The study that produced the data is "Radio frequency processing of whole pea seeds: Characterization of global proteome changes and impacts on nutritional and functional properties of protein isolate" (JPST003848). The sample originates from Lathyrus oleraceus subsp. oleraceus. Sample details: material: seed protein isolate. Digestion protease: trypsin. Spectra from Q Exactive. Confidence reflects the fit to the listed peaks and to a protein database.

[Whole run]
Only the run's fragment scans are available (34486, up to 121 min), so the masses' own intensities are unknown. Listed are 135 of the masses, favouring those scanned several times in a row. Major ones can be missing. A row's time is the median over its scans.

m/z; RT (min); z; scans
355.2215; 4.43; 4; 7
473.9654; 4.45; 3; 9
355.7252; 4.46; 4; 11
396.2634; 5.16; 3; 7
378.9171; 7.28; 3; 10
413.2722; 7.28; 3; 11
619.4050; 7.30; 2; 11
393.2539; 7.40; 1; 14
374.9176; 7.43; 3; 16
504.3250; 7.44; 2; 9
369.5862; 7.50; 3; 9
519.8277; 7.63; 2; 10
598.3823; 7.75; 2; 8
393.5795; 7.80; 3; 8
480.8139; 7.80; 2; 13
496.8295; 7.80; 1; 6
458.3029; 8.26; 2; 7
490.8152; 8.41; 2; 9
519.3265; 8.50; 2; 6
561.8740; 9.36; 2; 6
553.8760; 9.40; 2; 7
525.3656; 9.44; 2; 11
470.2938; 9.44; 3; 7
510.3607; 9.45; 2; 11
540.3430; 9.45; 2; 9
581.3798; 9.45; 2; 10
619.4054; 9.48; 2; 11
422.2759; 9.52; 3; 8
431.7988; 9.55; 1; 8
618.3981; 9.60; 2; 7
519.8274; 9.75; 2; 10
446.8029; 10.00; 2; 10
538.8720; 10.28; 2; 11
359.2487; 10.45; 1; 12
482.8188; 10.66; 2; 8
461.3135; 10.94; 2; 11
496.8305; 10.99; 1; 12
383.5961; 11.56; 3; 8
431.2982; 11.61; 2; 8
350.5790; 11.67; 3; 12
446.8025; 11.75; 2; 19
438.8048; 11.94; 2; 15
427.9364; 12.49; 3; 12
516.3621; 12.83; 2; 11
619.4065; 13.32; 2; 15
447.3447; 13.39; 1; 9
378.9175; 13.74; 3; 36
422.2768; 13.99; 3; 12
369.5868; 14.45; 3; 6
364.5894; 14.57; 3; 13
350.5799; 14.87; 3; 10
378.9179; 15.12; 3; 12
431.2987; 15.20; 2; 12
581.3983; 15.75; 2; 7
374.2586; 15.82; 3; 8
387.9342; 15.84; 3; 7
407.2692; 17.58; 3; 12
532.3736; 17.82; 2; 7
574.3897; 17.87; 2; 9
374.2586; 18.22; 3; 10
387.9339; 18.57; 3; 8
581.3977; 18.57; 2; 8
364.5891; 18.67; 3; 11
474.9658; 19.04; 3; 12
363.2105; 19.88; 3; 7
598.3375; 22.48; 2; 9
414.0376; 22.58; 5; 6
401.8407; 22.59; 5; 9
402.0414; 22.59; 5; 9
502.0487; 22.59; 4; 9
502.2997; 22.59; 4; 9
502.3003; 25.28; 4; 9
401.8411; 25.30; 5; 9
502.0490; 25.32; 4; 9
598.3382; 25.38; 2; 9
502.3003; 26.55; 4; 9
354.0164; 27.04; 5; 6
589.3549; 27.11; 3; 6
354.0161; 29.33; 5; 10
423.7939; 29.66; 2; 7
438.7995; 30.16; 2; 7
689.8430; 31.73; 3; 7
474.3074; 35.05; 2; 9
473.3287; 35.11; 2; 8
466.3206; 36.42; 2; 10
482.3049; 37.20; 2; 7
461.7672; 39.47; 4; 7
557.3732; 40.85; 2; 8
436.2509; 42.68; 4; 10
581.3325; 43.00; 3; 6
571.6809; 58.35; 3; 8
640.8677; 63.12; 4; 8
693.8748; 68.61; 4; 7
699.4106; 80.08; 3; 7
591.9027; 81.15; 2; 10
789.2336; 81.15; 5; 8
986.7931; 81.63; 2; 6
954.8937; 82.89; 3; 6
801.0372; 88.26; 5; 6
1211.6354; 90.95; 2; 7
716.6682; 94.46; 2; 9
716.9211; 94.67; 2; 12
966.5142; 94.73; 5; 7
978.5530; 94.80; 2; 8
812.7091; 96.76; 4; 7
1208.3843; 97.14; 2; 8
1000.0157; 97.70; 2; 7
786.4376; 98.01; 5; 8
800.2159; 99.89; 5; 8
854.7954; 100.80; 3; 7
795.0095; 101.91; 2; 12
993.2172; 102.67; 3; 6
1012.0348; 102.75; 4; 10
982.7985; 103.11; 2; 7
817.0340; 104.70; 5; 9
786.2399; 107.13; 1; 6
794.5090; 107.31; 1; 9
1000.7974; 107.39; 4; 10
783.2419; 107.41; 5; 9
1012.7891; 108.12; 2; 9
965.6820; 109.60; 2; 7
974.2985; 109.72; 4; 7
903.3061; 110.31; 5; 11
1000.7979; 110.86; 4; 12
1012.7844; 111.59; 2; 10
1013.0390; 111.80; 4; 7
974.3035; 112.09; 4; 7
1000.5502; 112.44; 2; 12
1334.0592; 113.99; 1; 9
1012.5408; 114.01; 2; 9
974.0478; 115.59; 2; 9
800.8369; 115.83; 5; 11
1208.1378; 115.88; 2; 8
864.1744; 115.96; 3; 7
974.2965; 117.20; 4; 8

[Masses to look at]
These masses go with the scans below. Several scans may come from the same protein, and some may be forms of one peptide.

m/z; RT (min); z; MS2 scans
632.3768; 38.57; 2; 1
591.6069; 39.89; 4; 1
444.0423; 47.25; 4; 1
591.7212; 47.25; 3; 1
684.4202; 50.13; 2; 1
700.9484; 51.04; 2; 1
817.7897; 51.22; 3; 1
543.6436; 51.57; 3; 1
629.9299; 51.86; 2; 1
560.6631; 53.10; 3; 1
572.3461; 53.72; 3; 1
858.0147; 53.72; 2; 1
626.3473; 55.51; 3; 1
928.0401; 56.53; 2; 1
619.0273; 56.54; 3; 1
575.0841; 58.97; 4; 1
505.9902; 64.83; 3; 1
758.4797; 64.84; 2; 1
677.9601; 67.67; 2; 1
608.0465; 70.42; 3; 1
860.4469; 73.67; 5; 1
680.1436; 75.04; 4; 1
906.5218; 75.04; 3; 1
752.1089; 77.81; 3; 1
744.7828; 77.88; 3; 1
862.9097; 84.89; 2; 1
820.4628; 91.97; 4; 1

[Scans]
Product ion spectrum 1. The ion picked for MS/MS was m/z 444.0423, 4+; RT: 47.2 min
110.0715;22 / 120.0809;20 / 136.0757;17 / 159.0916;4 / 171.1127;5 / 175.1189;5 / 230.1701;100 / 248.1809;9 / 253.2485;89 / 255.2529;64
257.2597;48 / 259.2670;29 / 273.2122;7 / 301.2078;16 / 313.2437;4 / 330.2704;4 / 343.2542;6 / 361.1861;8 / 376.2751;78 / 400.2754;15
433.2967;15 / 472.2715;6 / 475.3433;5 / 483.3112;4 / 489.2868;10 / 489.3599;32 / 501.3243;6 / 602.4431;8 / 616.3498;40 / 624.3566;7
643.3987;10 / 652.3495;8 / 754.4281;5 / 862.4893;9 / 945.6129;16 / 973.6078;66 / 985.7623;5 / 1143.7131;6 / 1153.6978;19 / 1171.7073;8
Rank 1: [TMT6plex]-AVTDK[TMT6plex]PTLIK[TMT6plex] (99%)
From: transketolase (KIW84_066448, A0A9D4WI64)
What each peak is: 230.17 = intact tag | 273.21 = a1+ | 301.21 = b1+ | 376.28 = y1+ | 400.28 = b2+ | 483.31 = b3-H2O+ | 489.36 = y2+ | 501.32 = b3+ | 602.44 = y3+ | 616.35 = b4+ | 945.61 = a5+ | 973.61 = b5+ | 1143.71 = a7+ | 1153.70 = b7-H2O+ | 1171.71 = b7+

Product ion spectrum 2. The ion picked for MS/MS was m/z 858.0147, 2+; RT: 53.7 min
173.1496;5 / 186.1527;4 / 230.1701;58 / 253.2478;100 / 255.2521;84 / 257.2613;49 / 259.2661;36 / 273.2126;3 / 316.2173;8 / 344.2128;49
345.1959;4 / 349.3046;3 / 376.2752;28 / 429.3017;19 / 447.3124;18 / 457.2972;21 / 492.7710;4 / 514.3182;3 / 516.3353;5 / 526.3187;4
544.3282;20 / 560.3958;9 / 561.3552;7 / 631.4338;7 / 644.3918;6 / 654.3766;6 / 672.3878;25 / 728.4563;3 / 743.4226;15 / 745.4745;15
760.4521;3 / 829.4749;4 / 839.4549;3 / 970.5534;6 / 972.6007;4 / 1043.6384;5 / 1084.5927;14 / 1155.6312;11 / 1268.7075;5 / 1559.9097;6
Rank 1: [TMT6plex]-NLSQANLNALAK[TMT6plex] (99%)
From: transketolase (KIW84_066448, A0A9D4WI64)
What each peak is: 230.17 = intact tag | 316.22 = a1+ | 344.21 = b1+ | 376.28 = y1+ | 429.30 = a2+ | 447.31 = y2+ | 457.30 = b2+ | 516.34 = a3+ | 526.32 = b3-H2O+ | 544.33 = b3+ | 560.40 = y3+ | 631.43 = y4+ | 644.39 = a4+ | 654.38 = b4-H2O+ | 672.39 = b4+ | 728.46 = y5-NH3+ | 743.42 = b5+ | 745.47 = y5+ | 839.45 = b6-H2O+ | 970.55 = b7+ | 972.60 = y7+ | 1043.64 = y8+ | 1084.59 = b8+ | 1155.63 = b9+ | 1268.71 = b10+

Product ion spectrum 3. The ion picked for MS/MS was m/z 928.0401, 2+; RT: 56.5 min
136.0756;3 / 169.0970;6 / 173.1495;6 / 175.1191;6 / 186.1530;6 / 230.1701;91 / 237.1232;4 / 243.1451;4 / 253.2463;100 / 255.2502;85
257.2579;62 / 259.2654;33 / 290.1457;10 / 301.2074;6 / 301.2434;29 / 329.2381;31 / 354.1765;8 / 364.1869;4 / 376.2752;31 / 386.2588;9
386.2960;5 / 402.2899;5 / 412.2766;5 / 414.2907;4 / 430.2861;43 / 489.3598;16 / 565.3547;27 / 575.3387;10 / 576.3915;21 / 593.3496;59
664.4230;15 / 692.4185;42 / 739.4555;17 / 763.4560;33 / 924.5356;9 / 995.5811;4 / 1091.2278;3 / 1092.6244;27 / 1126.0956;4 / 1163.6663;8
Rank 1: [TMT6plex]-VTYVAPAGQYSLK[TMT6plex] (99%)
From: V-type proton ATPase catalytic subunit A (KIW84_076861, A0A9D4VYX9)
What each peak is: 136.08 = Y immonium | 169.10 = int. AP | 230.17 = intact tag | 301.24 = a1+ | 329.24 = b1+ | 354.18 = int. PAGQ | 364.19 = int. TYV | 376.28 = y1+ | 402.29 = a2+ | 412.28 = b2-H2O+ | 430.29 = b2+ | 489.36 = y2+ | 565.35 = a3+ | 575.34 = b3-H2O+ | 576.39 = y3+ | 593.35 = b3+ | 664.42 = a4+ | 692.42 = b4+ | 739.46 = y4+ | 763.46 = b5+ | 924.54 = y6+ | 995.58 = y7+ | 1092.62 = y8+ | 1163.67 = y9+

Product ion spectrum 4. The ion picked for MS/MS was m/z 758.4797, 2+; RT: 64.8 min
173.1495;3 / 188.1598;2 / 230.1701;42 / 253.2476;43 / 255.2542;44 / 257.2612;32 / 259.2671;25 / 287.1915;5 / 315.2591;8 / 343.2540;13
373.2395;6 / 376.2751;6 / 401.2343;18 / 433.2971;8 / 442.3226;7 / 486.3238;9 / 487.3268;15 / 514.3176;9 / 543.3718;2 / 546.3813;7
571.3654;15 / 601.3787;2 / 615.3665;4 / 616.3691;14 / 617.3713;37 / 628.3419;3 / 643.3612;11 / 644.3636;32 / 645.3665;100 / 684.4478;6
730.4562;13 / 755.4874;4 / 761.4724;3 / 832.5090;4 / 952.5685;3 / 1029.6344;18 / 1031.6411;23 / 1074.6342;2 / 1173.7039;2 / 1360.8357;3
Rank 1: [TMT6plex]-IVEIASQLGK[TMT6plex] (90%)
From: Homoserine dehydrogenase (KIW84_053268, A0A9D4WQ07)
What each peak is: 230.17 = intact tag | 315.26 = a1+ | 343.25 = b1+ | 376.28 = y1+ | 433.30 = y2+ | 442.32 = b2+ | 543.37 = a3+ | 546.38 = y3+ | 571.37 = b3+ | 684.45 = b4+ | 755.49 = b5+ | 761.47 = y5+ | 832.51 = y6+ | 952.57 = b7-H2O+ | 1074.63 = y8+ | 1173.70 = y9+

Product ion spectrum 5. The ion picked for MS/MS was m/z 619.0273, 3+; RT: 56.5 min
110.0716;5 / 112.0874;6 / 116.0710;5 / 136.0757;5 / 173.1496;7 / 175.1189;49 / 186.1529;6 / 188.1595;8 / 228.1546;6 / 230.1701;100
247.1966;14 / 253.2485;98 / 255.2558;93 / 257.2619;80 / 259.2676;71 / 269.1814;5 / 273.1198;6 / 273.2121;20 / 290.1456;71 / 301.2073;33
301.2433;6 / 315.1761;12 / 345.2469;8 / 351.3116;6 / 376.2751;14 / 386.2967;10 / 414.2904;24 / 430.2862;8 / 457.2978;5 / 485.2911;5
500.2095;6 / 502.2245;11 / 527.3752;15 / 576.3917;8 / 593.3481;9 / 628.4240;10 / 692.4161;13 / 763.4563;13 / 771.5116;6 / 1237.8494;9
The same neutral mass as scan 3, at another charge and at about the same time. Shared peaks include scan 3's b2+, b3+, b4+, b5+, y1+ and y3+.
Rank 1: [TMT6plex]-VTYVAPAGQYSLK[TMT6plex] (90%)
From: V-type proton ATPase catalytic subunit A (KIW84_076861, A0A9D4VYX9)
What each peak is: 136.08 = Y immonium | 230.17 = intact tag | 301.24 = a1+ | 376.28 = y1+ | 430.29 = b2+ | 576.39 = y3+ | 593.35 = b3+ | 692.42 = b4+ | 763.46 = b5+

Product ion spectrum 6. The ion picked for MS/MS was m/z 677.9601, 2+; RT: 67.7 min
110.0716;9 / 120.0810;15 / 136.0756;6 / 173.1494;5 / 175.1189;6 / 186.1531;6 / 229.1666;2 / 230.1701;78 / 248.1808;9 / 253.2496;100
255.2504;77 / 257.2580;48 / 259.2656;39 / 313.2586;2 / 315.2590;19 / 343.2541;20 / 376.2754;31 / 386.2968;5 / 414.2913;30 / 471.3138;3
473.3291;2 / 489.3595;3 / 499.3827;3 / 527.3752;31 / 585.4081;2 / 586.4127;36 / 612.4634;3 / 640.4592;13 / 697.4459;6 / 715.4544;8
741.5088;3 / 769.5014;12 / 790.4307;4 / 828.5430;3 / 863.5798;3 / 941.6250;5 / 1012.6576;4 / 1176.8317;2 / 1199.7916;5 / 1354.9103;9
Rank 1: [TMT6plex]-IALIEPLK[TMT6plex] (99%)
From: Cullin-associated NEDD8-dissociated protein 1 (KIW84_040019, A0A9D4X8W1)
What each peak is: 230.17 = intact tag | 315.26 = a1+ | 343.25 = b1+ | 376.28 = y1+ | 386.30 = a2+ | 414.29 = b2+ | 471.31 = y6++ | 489.36 = y2+ | 499.38 = a3+ | 527.38 = b3+ | 586.41 = y3+ | 612.46 = a4+ | 640.46 = b4+ | 697.45 = y4-H2O+ | 715.45 = y4+ | 741.51 = a5+ | 769.50 = b5+ | 828.54 = y5+ | 941.63 = y6+ | 1012.66 = y7+ | 1354.91 = parent+

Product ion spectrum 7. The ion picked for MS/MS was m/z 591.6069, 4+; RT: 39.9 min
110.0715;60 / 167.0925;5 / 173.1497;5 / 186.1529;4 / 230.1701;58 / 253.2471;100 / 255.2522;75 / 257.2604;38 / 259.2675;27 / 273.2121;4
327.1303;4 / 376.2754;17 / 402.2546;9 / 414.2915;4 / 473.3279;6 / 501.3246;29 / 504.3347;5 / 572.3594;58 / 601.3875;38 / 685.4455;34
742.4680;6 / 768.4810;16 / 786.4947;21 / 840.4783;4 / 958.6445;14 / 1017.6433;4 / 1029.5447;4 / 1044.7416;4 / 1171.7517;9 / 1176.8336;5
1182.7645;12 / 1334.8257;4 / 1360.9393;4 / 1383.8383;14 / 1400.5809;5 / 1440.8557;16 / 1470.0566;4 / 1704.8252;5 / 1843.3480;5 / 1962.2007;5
Rank 1: [TMT6plex]-ATVALTHGPDNVK[TMT6plex]PQK[TMT6plex] (99%)
From: Carbohydrate-binding-like fold protein (KIW84_030888, A0A9D4XPR4)
What each peak is: 110.07 = H immonium | 230.17 = intact tag | 273.21 = a1+ | 327.13 = int. PDN | 376.28 = y1+ | 402.25 = b2+ | 473.33 = a3+ | 501.32 = b3+ | 504.33 = y2+ | 572.36 = b4+ | 601.39 = y3+ | 685.45 = b5+ | 768.48 = b6-H2O+ | 786.49 = b6+ | 958.64 = y4+ | 1171.75 = y6+ | 1383.84 = y8+ | 1440.86 = y9+

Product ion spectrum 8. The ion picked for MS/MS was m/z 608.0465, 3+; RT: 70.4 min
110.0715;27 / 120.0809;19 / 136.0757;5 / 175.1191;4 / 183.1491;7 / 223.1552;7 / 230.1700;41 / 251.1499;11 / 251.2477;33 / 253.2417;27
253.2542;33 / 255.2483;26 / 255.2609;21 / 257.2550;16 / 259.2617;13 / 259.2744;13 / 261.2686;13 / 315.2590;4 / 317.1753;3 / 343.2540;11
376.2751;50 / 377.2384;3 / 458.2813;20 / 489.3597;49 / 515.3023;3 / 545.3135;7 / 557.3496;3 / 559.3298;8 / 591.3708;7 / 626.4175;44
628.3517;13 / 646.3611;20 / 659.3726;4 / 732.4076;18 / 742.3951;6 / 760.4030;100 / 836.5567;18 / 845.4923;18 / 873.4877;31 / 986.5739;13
Rank 1: [TMT6plex]-IDTSNLLPIHLK[TMT6plex] (99%)
From: Carbohydrate-binding-like fold protein (KIW84_030888, A0A9D4XPR4)
What each peak is: 110.07 = H immonium | 223.16 = int. IH-CO | 230.17 = intact tag | 251.15 = int. IH | 315.26 = a1+ | 343.25 = b1+ | 376.28 = y1+ | 458.28 = b2+ | 489.36 = y2+ | 559.33 = b3+ | 626.42 = y3+ | 628.35 = b4-H2O+ | 646.36 = b4+ | 732.41 = a5+ | 742.40 = b5-H2O+ | 760.40 = b5+ | 836.56 = y5+ | 845.49 = a6+ | 873.49 = b6+ | 986.57 = b7+

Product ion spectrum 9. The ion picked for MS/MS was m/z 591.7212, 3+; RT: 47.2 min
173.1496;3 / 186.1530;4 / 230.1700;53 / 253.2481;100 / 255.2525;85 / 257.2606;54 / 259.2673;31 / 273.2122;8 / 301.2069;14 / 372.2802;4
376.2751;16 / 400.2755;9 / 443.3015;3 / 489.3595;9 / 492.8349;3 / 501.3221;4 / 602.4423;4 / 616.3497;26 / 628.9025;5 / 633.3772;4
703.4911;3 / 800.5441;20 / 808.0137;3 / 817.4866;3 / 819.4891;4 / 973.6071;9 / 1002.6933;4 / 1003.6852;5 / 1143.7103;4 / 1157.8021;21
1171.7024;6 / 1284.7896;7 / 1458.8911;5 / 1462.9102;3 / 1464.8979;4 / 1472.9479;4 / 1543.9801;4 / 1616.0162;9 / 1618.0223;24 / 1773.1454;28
Same neutral mass as scan 1, in a different charge state and at about the same time. The peaks in common include that scan's b2+, b3+, b4+, b5+, b7+, y1+, y2+ and y3+.
Rank 1: [TMT6plex]-AVTDK[TMT6plex]PTLIK[TMT6plex] (99%)
From: transketolase (KIW84_066448, A0A9D4WI64)
What each peak is: 230.17 = intact tag | 273.21 = a1+ | 301.21 = b1+ | 372.28 = a2+ | 376.28 = y1+ | 400.28 = b2+ | 489.36 = y2+ | 501.32 = b3+ | 602.44 = y3+ | 616.35 = b4+ | 703.49 = y4+ | 800.54 = y5+ | 973.61 = b5+ | 1143.71 = a7+ | 1157.80 = y6+ | 1171.70 = b7+ | 1284.79 = b8+ | 1472.95 = y9+ | 1773.15 = parent+

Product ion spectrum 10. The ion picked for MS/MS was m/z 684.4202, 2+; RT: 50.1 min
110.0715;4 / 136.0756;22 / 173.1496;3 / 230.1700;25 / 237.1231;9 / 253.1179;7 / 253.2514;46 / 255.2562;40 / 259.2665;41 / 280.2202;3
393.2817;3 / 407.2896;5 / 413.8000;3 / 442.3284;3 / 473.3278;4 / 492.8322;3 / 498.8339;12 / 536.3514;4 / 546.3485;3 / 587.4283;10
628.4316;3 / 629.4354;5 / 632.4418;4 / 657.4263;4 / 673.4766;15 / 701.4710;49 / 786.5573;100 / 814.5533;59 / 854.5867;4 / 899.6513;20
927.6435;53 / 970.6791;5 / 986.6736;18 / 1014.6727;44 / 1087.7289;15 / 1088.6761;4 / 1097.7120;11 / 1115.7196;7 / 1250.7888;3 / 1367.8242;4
Rank 1: [TMT6plex]-K[TMT6plex]NILSTYA (99%)
From: protein disulfide-isomerase (KIW84_064444, A0A9D4WBQ9)
What each peak is: 136.08 = Y immonium | 230.17 = intact tag | 253.12 = y2+ | 498.83 = b5-H2O++ | 587.43 = b1+ | 673.48 = a2+ | 701.47 = b2+ | 786.56 = a3+ | 814.55 = b3+ | 927.64 = b4+ | 986.67 = a5+ | 1014.67 = b5+ | 1087.73 = a6+ | 1097.71 = b6-H2O+ | 1115.72 = b6+ | 1367.82 = parent+

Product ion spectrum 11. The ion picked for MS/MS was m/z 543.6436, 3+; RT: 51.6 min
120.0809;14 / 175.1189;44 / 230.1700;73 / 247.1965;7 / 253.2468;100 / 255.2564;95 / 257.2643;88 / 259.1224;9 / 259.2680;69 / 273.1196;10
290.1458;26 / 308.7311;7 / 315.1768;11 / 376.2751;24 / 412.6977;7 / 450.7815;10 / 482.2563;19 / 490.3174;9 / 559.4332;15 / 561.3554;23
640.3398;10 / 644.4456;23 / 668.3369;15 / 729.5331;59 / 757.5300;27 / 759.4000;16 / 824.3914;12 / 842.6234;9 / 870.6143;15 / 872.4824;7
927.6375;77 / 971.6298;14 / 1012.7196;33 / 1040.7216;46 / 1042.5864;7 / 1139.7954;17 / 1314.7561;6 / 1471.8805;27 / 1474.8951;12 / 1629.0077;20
Rank 1: [TMT6plex]-HDWSSLIANK[TMT6plex] (90%)
From: Glutathione reductase, chloroplastic/mitochondrial (GR, P27456)
What each peak is: 230.17 = intact tag | 376.28 = y1+ | 412.70 = b5-H2O++ | 482.26 = b2+ | 490.32 = y2+ | 561.36 = y3+ | 640.34 = a3+ | 668.34 = b3+ | 824.39 = b5-H2O+

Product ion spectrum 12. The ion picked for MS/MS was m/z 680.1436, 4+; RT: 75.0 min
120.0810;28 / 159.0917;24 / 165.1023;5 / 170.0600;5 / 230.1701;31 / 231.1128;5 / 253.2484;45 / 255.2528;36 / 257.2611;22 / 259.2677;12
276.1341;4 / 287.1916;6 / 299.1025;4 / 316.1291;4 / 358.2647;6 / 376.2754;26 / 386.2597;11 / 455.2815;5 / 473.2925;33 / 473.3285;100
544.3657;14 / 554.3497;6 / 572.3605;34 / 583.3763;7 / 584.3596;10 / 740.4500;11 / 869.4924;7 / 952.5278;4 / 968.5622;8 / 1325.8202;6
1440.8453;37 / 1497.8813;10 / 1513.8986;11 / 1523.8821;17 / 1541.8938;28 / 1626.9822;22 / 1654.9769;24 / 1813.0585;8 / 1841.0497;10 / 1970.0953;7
Rank 1: [TMT6plex]-GVSVPALDK[TMT6plex]DTLWEFQPK[TMT6plex] (99%)
From: V-type proton ATPase catalytic subunit A (KIW84_076861, A0A9D4VYX9)
What each peak is: 120.08 = F immonium | 159.09 = W immonium | 230.17 = intact tag | 276.13 = int. FQ | 287.19 = b1+ | 316.13 = int. WE | 358.26 = a2+ | 376.28 = y1+ | 386.26 = b2+ | 455.28 = b3-H2O+ | 473.29 = b3+ | 473.33 = y2+ | 544.37 = a4+ | 554.35 = b4-H2O+ | 572.36 = b4+ | 583.38 = y3-H2O+ | 584.36 = y3-NH3+ | 740.45 = b6+ | 869.49 = int. PALDK[TMT6plex]D | 968.56 = b8+ | 1325.82 = b9+ | 1440.85 = b10+ | 1513.90 = a11+ | 1523.88 = b11-H2O+ | 1541.89 = b11+ | 1626.98 = a12+ | 1654.98 = b12+ | 1813.06 = a13+ | 1841.05 = b13+ | 1970.10 = b14+

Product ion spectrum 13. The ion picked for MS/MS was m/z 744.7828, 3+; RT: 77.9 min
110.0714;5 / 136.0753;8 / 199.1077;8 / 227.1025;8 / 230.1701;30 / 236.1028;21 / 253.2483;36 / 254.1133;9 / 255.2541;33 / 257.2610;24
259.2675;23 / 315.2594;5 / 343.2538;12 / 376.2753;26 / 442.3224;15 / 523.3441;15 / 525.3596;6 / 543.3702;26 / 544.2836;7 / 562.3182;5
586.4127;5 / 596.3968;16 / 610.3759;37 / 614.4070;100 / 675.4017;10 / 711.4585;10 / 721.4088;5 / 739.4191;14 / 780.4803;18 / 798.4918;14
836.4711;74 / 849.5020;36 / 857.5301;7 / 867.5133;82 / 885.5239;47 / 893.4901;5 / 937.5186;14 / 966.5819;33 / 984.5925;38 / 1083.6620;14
Rank 1: [TMT6plex]-IVTAPSSVVVLTPESFK[TMT6plex] (99%)
From: protein disulfide-isomerase (KIW84_064444, A0A9D4WBQ9)
What each peak is: 199.11 = int. TP | 227.10 = int. PE | 230.17 = intact tag | 315.26 = a1+ | 343.25 = b1+ | 376.28 = y1+ | 442.32 = b2+ | 523.34 = y2+ | 525.36 = b3-H2O+ | 543.37 = b3+ | 586.41 = a4+ | 596.40 = b4-H2O+ | 610.38 = y3+ | 614.41 = b4+ | 711.46 = b5+ | 721.41 = y4-H2O+ | 739.42 = y4+ | 780.48 = b6-H2O+ | 798.49 = b6+ | 836.47 = y5+ | 857.53 = a7+ | 867.51 = b7-H2O+ | 885.52 = b7+ | 937.52 = y6+ | 966.58 = b8-H2O+ | 984.59 = b8+ | 1083.66 = b9+

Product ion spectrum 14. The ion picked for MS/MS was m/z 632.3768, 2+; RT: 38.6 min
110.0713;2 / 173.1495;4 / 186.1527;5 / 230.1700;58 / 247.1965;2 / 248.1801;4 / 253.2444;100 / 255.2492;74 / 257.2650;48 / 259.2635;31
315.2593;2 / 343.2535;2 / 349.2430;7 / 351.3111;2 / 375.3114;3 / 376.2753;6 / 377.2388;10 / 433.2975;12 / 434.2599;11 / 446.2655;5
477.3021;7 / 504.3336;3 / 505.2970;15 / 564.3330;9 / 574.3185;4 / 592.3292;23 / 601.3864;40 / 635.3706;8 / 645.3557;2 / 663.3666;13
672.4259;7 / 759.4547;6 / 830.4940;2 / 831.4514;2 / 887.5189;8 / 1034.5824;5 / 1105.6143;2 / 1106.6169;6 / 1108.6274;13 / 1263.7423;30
Rank 1: [TMT6plex]-FGASAPAGK[TMT6plex] (99%)
From: transketolase (KIW84_066448, A0A9D4WI64)
What each peak is: 230.17 = intact tag | 349.24 = a1+ | 376.28 = y1+ | 377.24 = b1+ | 433.30 = y2+ | 434.26 = b2+ | 477.30 = a3+ | 504.33 = y3+ | 505.30 = b3+ | 564.33 = a4+ | 574.32 = b4-H2O+ | 592.33 = b4+ | 601.39 = y4+ | 635.37 = a5+ | 645.36 = b5-H2O+ | 663.37 = b5+ | 672.43 = y5+ | 759.45 = y6+ | 830.49 = y7+ | 831.45 = b7+ | 887.52 = y8+ | 1263.74 = parent+

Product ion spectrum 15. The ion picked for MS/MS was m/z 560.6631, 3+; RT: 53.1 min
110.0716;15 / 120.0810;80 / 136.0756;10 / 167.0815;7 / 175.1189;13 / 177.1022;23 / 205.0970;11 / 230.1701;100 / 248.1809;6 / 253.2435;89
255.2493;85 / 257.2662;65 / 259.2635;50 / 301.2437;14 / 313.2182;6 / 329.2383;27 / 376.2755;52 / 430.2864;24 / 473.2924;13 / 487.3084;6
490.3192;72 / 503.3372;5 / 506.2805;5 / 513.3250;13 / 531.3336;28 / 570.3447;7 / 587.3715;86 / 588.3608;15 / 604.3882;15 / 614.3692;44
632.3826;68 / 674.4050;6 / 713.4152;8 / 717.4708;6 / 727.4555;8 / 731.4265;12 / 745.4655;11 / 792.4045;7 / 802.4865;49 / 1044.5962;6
Rank 1: [TMT6plex]-VTTTIGFGSPNK[TMT6plex] (99%)
From: transketolase (KIW84_066448, A0A9D4WI64)
What each peak is: 120.08 = F immonium | 177.10 = int. GF-CO | 205.10 = int. GF | 230.17 = intact tag | 301.24 = a1+ | 329.24 = b1+ | 376.28 = y1+ | 430.29 = b2+ | 473.29 = y2-NH3+ | 490.32 = y2+ | 503.34 = a3+ | 513.33 = b3-H2O+ | 531.33 = b3+ | 570.34 = y3-NH3+ | 587.37 = y3+ | 604.39 = a4+ | 614.37 = b4-H2O+ | 632.38 = b4+ | 674.41 = y4+ | 713.42 = y5-H2O+ | 717.47 = a5+ | 727.46 = b5-H2O+ | 731.43 = y5+ | 745.47 = b5+ | 802.49 = b6+

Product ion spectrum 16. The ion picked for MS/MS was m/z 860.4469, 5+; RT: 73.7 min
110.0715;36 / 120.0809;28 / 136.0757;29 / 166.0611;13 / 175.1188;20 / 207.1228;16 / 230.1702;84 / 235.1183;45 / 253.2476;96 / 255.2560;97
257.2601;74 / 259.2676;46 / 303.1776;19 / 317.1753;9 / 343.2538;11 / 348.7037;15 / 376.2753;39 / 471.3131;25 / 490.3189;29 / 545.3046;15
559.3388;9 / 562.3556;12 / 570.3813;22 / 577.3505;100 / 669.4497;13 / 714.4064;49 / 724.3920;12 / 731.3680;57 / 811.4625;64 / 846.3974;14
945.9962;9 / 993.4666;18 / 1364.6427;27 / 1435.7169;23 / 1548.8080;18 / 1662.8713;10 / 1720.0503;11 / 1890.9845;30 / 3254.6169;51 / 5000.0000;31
Rank 1: unassigned

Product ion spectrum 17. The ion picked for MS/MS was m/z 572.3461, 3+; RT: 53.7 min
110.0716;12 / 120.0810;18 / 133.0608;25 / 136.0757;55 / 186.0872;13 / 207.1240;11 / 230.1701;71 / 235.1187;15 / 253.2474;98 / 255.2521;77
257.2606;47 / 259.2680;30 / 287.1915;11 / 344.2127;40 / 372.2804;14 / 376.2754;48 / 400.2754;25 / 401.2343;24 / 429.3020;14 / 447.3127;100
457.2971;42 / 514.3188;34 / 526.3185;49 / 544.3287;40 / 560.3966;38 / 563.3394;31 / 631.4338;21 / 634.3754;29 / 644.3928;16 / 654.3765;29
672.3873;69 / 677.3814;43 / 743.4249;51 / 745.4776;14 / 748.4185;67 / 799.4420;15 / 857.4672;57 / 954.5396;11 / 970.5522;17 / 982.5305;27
Same neutral mass as scan 2, in a different charge state and at about the same time. The peaks in common include that scan's b4+, b5+, b7+, y1+, y2+, y3+, y4+ and y5+.
Rank 1: [TMT6plex]-NLSQANLNALAK[TMT6plex] (99%)
From: transketolase (KIW84_066448, A0A9D4WI64)
What each peak is: 186.09 = int. AN | 230.17 = intact tag | 344.21 = b1+ | 376.28 = y1+ | 429.30 = a2+ | 447.31 = y2+ | 457.30 = b2+ | 526.32 = b3-H2O+ | 544.33 = b3+ | 560.40 = y3+ | 631.43 = y4+ | 644.39 = a4+ | 654.38 = b4-H2O+ | 672.39 = b4+ | 743.42 = b5+ | 745.48 = y5+ | 857.47 = b6+ | 970.55 = b7+

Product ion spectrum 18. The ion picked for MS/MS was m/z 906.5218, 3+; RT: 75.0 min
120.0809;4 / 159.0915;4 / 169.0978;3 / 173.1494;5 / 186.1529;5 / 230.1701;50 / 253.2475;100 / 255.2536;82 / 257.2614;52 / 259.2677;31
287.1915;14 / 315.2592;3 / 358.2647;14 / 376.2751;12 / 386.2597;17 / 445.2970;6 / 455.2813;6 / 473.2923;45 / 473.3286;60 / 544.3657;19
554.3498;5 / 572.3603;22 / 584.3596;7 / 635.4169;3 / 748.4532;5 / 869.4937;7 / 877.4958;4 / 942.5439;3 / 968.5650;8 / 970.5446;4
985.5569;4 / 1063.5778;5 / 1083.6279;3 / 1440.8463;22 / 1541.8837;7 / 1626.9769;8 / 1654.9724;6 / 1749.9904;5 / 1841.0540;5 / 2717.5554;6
Same neutral mass as scan 12, at another charge and at about the same time. Recurring here: that scan's b4+, b8+, b10+, b11+, b12+, b13+, y1+ and y2+.
Rank 1: [TMT6plex]-GVSVPALDK[TMT6plex]DTLWEFQPK[TMT6plex] (99%)
From: V-type proton ATPase catalytic subunit A (KIW84_076861, A0A9D4VYX9)
What each peak is: 120.08 = F immonium | 159.09 = W immonium | 169.10 = int. PA | 230.17 = intact tag | 287.19 = b1+ | 358.26 = a2+ | 376.28 = y1+ | 386.26 = b2+ | 445.30 = a3+ | 455.28 = b3-H2O+ | 473.29 = b3+ | 473.33 = y2+ | 544.37 = a4+ | 554.35 = b4-H2O+ | 572.36 = b4+ | 584.36 = y3-NH3+ | 748.45 = y4+ | 869.49 = int. PALDK[TMT6plex]D | 877.50 = y5+ | 968.57 = b8+ | 985.56 = b14++ | 1063.58 = y6+ | 1440.85 = b10+ | 1541.88 = b11+ | 1626.98 = a12+ | 1654.97 = b12+ | 1749.99 = y10+ | 1841.05 = b13+ | 2717.56 = parent+

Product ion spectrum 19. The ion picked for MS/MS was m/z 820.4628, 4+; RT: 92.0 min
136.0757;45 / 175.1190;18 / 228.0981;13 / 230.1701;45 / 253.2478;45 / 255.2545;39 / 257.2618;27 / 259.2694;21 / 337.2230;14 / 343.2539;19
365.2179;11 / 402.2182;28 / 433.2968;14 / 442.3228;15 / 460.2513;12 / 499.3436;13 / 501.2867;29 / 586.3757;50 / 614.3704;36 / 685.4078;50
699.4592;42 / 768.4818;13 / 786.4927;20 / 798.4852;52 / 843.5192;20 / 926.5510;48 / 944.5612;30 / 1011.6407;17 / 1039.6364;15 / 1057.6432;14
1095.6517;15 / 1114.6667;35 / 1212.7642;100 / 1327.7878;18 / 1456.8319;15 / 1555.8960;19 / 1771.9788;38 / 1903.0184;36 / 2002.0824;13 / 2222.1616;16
Rank 1: [TMT6plex]-IVGSLSGTLGYVMSEVEDGK[TMT6plex]PLSQVVR (99%)
From: Homoserine dehydrogenase (KIW84_053268, A0A9D4WQ07)
What each peak is: 136.08 = Y immonium | 175.12 = y1+ | 230.17 = intact tag | 343.25 = b1+ | 442.32 = b2+ | 499.34 = b3+ | 586.38 = b4+ | 699.46 = b5+ | 768.48 = b6-H2O+ | 786.49 = b6+ | 798.49 = y7+ | 843.52 = b7+ | 926.55 = b8-H2O+ | 944.56 = b8+ | 1039.64 = b9-H2O+ | 1057.64 = b9+ | 1114.67 = b10+ | 1212.76 = y9+ | 1327.79 = y10+ | 1456.83 = y11+ | 1555.90 = y12+ | 1771.98 = y14+ | 1903.02 = y15+ | 2002.08 = y16+ | 2222.16 = y18+

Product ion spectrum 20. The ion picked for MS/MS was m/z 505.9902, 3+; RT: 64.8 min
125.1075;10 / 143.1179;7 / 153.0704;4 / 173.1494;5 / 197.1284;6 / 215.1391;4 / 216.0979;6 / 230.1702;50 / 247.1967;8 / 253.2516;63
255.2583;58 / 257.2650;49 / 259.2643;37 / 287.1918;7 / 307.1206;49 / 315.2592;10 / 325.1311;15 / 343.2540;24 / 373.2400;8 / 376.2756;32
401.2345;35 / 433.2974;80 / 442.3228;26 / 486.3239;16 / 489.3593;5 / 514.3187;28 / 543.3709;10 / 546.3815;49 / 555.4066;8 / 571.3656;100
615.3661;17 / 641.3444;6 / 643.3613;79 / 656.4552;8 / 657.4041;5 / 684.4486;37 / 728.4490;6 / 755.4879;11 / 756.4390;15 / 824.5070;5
Same neutral mass as scan 4, at another charge and at about the same time. Recurring here: scan 4's b1+, b2+, b3+, b4+, b5+, y1+, y2+ and y3+.
Rank 1: [TMT6plex]-IVEIASQLGK[TMT6plex] (99%)
From: Homoserine dehydrogenase (KIW84_053268, A0A9D4WQ07)
What each peak is: 230.17 = intact tag | 315.26 = a1+ | 343.25 = b1+ | 376.28 = y1+ | 433.30 = y2+ | 442.32 = b2+ | 543.37 = a3+ | 546.38 = y3+ | 571.37 = b3+ | 656.46 = a4+ | 684.45 = b4+ | 755.49 = b5+ | 824.51 = b6-H2O+

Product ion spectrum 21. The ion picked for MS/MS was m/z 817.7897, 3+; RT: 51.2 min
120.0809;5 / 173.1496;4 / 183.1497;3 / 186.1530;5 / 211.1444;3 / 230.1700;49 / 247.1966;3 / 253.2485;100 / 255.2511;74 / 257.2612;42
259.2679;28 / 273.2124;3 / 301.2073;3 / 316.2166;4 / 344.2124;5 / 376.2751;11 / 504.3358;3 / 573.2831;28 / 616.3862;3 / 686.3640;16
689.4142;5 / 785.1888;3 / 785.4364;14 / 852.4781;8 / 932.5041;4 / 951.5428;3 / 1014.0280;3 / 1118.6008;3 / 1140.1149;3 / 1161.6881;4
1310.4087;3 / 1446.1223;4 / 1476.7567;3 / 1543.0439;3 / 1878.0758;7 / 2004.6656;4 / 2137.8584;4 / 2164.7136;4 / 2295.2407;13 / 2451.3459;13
Rank 1: [TMT6plex]-NNDLVFSNRPIVYGQQK[TMT6plex] selected as M+1 (95%)
From: Cytochrome P450 (KIW84_076391, A0A9D4VZN5)
What each peak is: 120.08 = F immonium | 230.17 = intact tag | 316.22 = a1+ | 344.21 = b1+ | 376.28 = y1+ | 504.34 = y2+ | 573.28 = b3+ | 686.36 = b4+ | 689.41 = y4+ | 785.44 = b5+ | 852.48 = y5+ | 932.50 = b6+ | 951.54 = y6+ | 1161.69 = y8+ | 1878.08 = y14+

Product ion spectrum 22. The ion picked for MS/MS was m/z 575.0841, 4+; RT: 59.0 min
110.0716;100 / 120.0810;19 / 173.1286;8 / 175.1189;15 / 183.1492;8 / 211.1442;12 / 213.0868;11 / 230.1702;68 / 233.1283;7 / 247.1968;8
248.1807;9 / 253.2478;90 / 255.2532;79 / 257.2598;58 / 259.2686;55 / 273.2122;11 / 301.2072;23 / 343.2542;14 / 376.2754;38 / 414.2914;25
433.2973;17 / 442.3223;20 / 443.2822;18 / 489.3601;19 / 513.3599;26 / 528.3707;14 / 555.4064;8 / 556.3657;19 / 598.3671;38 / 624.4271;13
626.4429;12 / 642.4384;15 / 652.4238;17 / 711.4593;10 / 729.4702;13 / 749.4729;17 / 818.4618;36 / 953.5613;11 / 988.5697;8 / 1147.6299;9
Rank 1: [TMT6plex]-LVLSSHSPDVFHPYIK[TMT6plex] (99%)
From: Cullin-associated NEDD8-dissociated protein 1 (KIW84_040019, A0A9D4X8W1)
What each peak is: 110.07 = H immonium | 120.08 = F immonium | 230.17 = intact tag | 343.25 = b1+ | 376.28 = y1+ | 442.32 = b2+ | 489.36 = y2+ | 555.41 = b3+ | 624.43 = b4-H2O+ | 642.44 = b4+ | 652.42 = y3+ | 711.46 = b5-H2O+ | 729.47 = b5+ | 749.47 = y4+ | 953.56 = b7+ | 1147.63 = b9-H2O+

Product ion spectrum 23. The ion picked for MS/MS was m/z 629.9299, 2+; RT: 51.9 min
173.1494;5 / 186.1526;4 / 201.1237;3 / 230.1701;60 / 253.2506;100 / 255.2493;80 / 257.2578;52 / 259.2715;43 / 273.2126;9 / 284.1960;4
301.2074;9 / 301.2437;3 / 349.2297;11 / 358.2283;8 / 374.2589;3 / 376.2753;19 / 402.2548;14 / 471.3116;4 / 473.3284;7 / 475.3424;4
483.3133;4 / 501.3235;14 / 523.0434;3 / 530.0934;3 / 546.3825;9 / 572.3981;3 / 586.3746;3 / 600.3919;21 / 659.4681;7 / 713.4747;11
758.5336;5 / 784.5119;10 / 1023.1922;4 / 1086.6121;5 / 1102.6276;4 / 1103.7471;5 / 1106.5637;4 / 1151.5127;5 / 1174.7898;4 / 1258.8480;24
Rank 1: [TMT6plex]-ATVVIAVK[TMT6plex] (99%)
From: Cullin-associated NEDD8-dissociated protein 1 (KIW84_040019, A0A9D4X8W1)
What each peak is: 230.17 = intact tag | 273.21 = a1+ | 284.20 = int. VIA | 301.21 = b1+ | 374.26 = a2+ | 376.28 = y1+ | 402.25 = b2+ | 471.31 = y7-NH3++ | 473.33 = a3+ | 475.34 = y2+ | 483.31 = b3-H2O+ | 501.32 = b3+ | 546.38 = y3+ | 572.40 = a4+ | 600.39 = b4+ | 659.47 = y4+ | 713.47 = b5+ | 758.53 = y5+ | 784.51 = b6+ | 1258.85 = parent+

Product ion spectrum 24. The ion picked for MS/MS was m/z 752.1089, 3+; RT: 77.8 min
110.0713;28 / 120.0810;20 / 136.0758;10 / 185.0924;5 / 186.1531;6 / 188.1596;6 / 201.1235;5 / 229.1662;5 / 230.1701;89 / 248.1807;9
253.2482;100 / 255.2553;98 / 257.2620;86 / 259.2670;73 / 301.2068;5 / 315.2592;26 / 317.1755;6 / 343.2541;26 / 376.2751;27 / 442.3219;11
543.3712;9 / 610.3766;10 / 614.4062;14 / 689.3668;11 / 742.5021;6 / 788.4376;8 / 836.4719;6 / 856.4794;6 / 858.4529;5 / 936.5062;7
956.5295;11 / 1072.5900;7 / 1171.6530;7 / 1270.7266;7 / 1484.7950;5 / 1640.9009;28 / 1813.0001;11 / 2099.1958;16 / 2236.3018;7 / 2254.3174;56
Relative to scan 13, the neutral mass is about 21.98 Da heavier. The peaks in common include that scan's b1+, b2+, b3+, b4+, y1+ and y3+. Shifted by that mass: scan 13's y5+ to 858.45.
Rank 1: [TMT6plex]-IVTAPSSVVVLTPESFK[TMT6plex], carrying a sodium ion in place of a proton (+21.982 Da) at an undetermined site (90%)
From: protein disulfide-isomerase (KIW84_064444, A0A9D4WBQ9)
What each peak is: 120.08 = F immonium | 230.17 = intact tag | 315.26 = a1+ | 343.25 = b1+ | 376.28 = y1+ | 442.32 = b2+ | 543.37 = b3+ | 610.38 = y3+ | 614.41 = b4+ | 856.48 = y14++ | 858.45 = y5+ | 956.53 = y16++ | 1072.59 = y7+ | 1171.65 = y8+ | 1270.73 = y9+ | 1640.90 = y13+ | 1813.00 = y15+ | 2254.32 = parent+

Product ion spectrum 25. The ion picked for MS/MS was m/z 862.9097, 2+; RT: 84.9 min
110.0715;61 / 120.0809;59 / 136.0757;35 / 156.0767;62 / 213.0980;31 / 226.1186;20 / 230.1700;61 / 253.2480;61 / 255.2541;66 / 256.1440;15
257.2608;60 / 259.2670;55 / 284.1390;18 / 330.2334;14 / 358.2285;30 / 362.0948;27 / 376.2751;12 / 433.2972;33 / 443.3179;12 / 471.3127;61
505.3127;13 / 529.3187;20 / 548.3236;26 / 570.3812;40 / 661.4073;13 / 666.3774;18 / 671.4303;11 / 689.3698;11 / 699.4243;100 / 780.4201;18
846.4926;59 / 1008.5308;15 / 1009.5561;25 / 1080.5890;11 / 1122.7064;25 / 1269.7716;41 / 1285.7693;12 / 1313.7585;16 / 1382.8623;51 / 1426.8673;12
Rank 1: [+229.1629]-GALVEFYAPWC[+45.9877]GH (90%)
From: protein disulfide-isomerase (KIW84_064444, A0A9D4WBQ9)
What each peak is: 110.07 = H immonium | 120.08 = F immonium | 136.08 = Y immonium | 156.08 = y1+ | 213.10 = y2+ | 230.17 = intact tag | 256.14 = int. PW-CO | 284.14 = int. PW | 330.23 = a2+ | 358.23 = b2+ | 362.09 = y3+ | 443.32 = a3+ | 471.31 = b3+ | 570.38 = b4+ | 671.43 = a5+ | 699.42 = b5+ | 846.49 = b6+ | 1009.56 = b7+ | 1080.59 = b8+

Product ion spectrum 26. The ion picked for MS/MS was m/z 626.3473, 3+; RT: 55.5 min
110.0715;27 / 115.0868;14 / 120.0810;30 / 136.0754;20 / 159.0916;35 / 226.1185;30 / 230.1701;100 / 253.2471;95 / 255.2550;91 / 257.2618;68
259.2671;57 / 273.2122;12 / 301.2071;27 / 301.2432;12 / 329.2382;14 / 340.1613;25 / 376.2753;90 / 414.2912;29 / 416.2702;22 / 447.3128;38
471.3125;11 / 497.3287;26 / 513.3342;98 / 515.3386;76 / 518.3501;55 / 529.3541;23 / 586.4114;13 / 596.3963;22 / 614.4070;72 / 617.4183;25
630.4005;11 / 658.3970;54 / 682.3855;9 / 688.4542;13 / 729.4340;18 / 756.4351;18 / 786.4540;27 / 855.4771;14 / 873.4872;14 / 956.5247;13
Rank 1: [TMT6plex]-VSIEAGSTFGWHK[TMT6plex] (99%)
From: transketolase (KIW84_066448, A0A9D4WI64)
What each peak is: 110.07 = H immonium | 120.08 = F immonium | 159.09 = W immonium | 230.17 = intact tag | 301.24 = a1+ | 329.24 = b1+ | 376.28 = y1+ | 416.27 = b2+ | 513.33 = y2+ | 529.35 = b3+ | 630.40 = a4+ | 658.40 = b4+ | 682.39 = y3-NH3+ | 729.43 = b5+ | 756.44 = y4+ | 786.45 = b6+ | 855.48 = b7-H2O+ | 873.49 = b7+ | 956.52 = b8-H2O+

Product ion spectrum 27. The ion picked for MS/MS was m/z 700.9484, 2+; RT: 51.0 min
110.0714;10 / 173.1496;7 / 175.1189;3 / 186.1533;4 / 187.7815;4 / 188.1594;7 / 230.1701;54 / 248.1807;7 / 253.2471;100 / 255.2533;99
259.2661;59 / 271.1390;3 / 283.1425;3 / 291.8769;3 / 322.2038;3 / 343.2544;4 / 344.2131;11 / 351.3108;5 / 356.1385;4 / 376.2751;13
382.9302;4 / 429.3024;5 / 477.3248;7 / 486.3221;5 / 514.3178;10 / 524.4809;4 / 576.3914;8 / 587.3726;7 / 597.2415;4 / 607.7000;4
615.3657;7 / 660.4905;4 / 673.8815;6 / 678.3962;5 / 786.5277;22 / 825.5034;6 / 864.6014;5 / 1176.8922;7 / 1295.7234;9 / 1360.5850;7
Rank 1: [TMT6plex]-NLGTPLVTK[TMT6plex] (99%)
From: Cryptochrome 1 apoprotein (CRY1, Q6YBV9)
What each peak is: 230.17 = intact tag | 344.21 = b1+ | 376.28 = y1+ | 429.30 = a2+ | 477.32 = y2+ | 486.32 = a3+ | 514.32 = b3+ | 576.39 = y3+ | 587.37 = a4+ | 615.37 = b4+ | 786.53 = y5+ | 825.50 = b6+

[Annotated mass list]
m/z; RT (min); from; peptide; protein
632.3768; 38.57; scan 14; [TMT6plex]-FGASAPAGK[TMT6plex]; transketolase (A0A9D4WI64)
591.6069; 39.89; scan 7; [TMT6plex]-ATVALTHGPDNVK[TMT6plex]PQK[TMT6plex]; Carbohydrate-binding-like fold protein (A0A9D4XPR4)
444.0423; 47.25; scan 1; [TMT6plex]-AVTDK[TMT6plex]PTLIK[TMT6plex]; transketolase (A0A9D4WI64)
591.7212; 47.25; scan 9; [TMT6plex]-AVTDK[TMT6plex]PTLIK[TMT6plex]; transketolase (A0A9D4WI64)
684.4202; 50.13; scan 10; [TMT6plex]-K[TMT6plex]NILSTYA; protein disulfide-isomerase (A0A9D4WBQ9)
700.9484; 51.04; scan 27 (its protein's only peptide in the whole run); [TMT6plex]-NLGTPLVTK[TMT6plex]; CRY1 (rests on one peptide)
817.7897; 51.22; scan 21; [TMT6plex]-NNDLVFSNRPIVYGQQK[TMT6plex] selected as M+1; Cytochrome P450 (A0A9D4VZN5)
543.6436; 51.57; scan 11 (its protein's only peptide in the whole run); [TMT6plex]-HDWSSLIANK[TMT6plex]; GR (rests on one peptide)
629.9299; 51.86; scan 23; [TMT6plex]-ATVVIAVK[TMT6plex]; Cullin-associated NEDD8-dissociated protein 1 (A0A9D4X8W1)
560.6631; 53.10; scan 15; [TMT6plex]-VTTTIGFGSPNK[TMT6plex]; transketolase (A0A9D4WI64)
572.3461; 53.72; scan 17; [TMT6plex]-NLSQANLNALAK[TMT6plex]; transketolase (A0A9D4WI64)
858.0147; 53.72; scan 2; [TMT6plex]-NLSQANLNALAK[TMT6plex]; transketolase (A0A9D4WI64)
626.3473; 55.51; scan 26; [TMT6plex]-VSIEAGSTFGWHK[TMT6plex]; transketolase (A0A9D4WI64)
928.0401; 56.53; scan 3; [TMT6plex]-VTYVAPAGQYSLK[TMT6plex]; V-type proton ATPase catalytic subunit A (A0A9D4VYX9)
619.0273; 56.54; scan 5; [TMT6plex]-VTYVAPAGQYSLK[TMT6plex]; V-type proton ATPase catalytic subunit A (A0A9D4VYX9)
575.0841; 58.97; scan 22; [TMT6plex]-LVLSSHSPDVFHPYIK[TMT6plex]; Cullin-associated NEDD8-dissociated protein 1 (A0A9D4X8W1)
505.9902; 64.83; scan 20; [TMT6plex]-IVEIASQLGK[TMT6plex]; Homoserine dehydrogenase (A0A9D4WQ07)
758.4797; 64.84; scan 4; [TMT6plex]-IVEIASQLGK[TMT6plex]; Homoserine dehydrogenase (A0A9D4WQ07)
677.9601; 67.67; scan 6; [TMT6plex]-IALIEPLK[TMT6plex]; Cullin-associated NEDD8-dissociated protein 1 (A0A9D4X8W1)
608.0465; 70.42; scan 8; [TMT6plex]-IDTSNLLPIHLK[TMT6plex]; Carbohydrate-binding-like fold protein (A0A9D4XPR4)
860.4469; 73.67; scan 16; no label; -
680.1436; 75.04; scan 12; [TMT6plex]-GVSVPALDK[TMT6plex]DTLWEFQPK[TMT6plex]; V-type proton ATPase catalytic subunit A (A0A9D4VYX9)
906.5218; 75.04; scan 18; [TMT6plex]-GVSVPALDK[TMT6plex]DTLWEFQPK[TMT6plex]; V-type proton ATPase catalytic subunit A (A0A9D4VYX9)
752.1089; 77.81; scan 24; [TMT6plex]-IVTAPSSVVVLTPESFK[TMT6plex] with a sodium ion in place of a proton (+21.982 Da) (unlocalised); protein disulfide-isomerase (A0A9D4WBQ9)
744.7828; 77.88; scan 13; [TMT6plex]-IVTAPSSVVVLTPESFK[TMT6plex]; protein disulfide-isomerase (A0A9D4WBQ9)
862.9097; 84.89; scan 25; [+229.1629]-GALVEFYAPWC[+45.9877]GH; protein disulfide-isomerase (A0A9D4WBQ9)
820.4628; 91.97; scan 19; [TMT6plex]-IVGSLSGTLGYVMSEVEDGK[TMT6plex]PLSQVVR; Homoserine dehydrogenase (A0A9D4WQ07)

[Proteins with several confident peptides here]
- Scans 1, 2, 9, 14, 15, 17 and 26: 5 peptides of transketolase (KIW84_066448, A0A9D4WI64). These scans cover residues 307-328, 430-441, 682-694 and 708-716 of its 739 residues.
- Scans 3, 5, 12 and 18: 2 peptides of V-type proton ATPase catalytic subunit A (KIW84_076861, A0A9D4VYX9). These scans cover residues 124-141 and 178-190 of its 623 residues.
- Scans 4, 19 and 20: 2 peptides of Homoserine dehydrogenase (KIW84_053268, A0A9D4WQ07). These scans cover residues 96-105 and 197-223 of its 423 residues.
- Scans 6, 22 and 23: 3 peptides of Cullin-associated NEDD8-dissociated protein 1 (KIW84_040019, A0A9D4X8W1). These scans cover residues 495-510, 957-964 and 982-989 of its 1218 residues.
- Scans 7 and 8: 2 peptides of Carbohydrate-binding-like fold protein (KIW84_030888, A0A9D4XPR4). These scans cover residues 421-436 and 650-661 of its 1194 residues.
- Scans 10, 13, 24 and 25: 3 peptides of protein disulfide-isomerase (KIW84_064444, A0A9D4WBQ9). These scans cover residues 46-58, 140-156 and 355-362 of its 362 residues.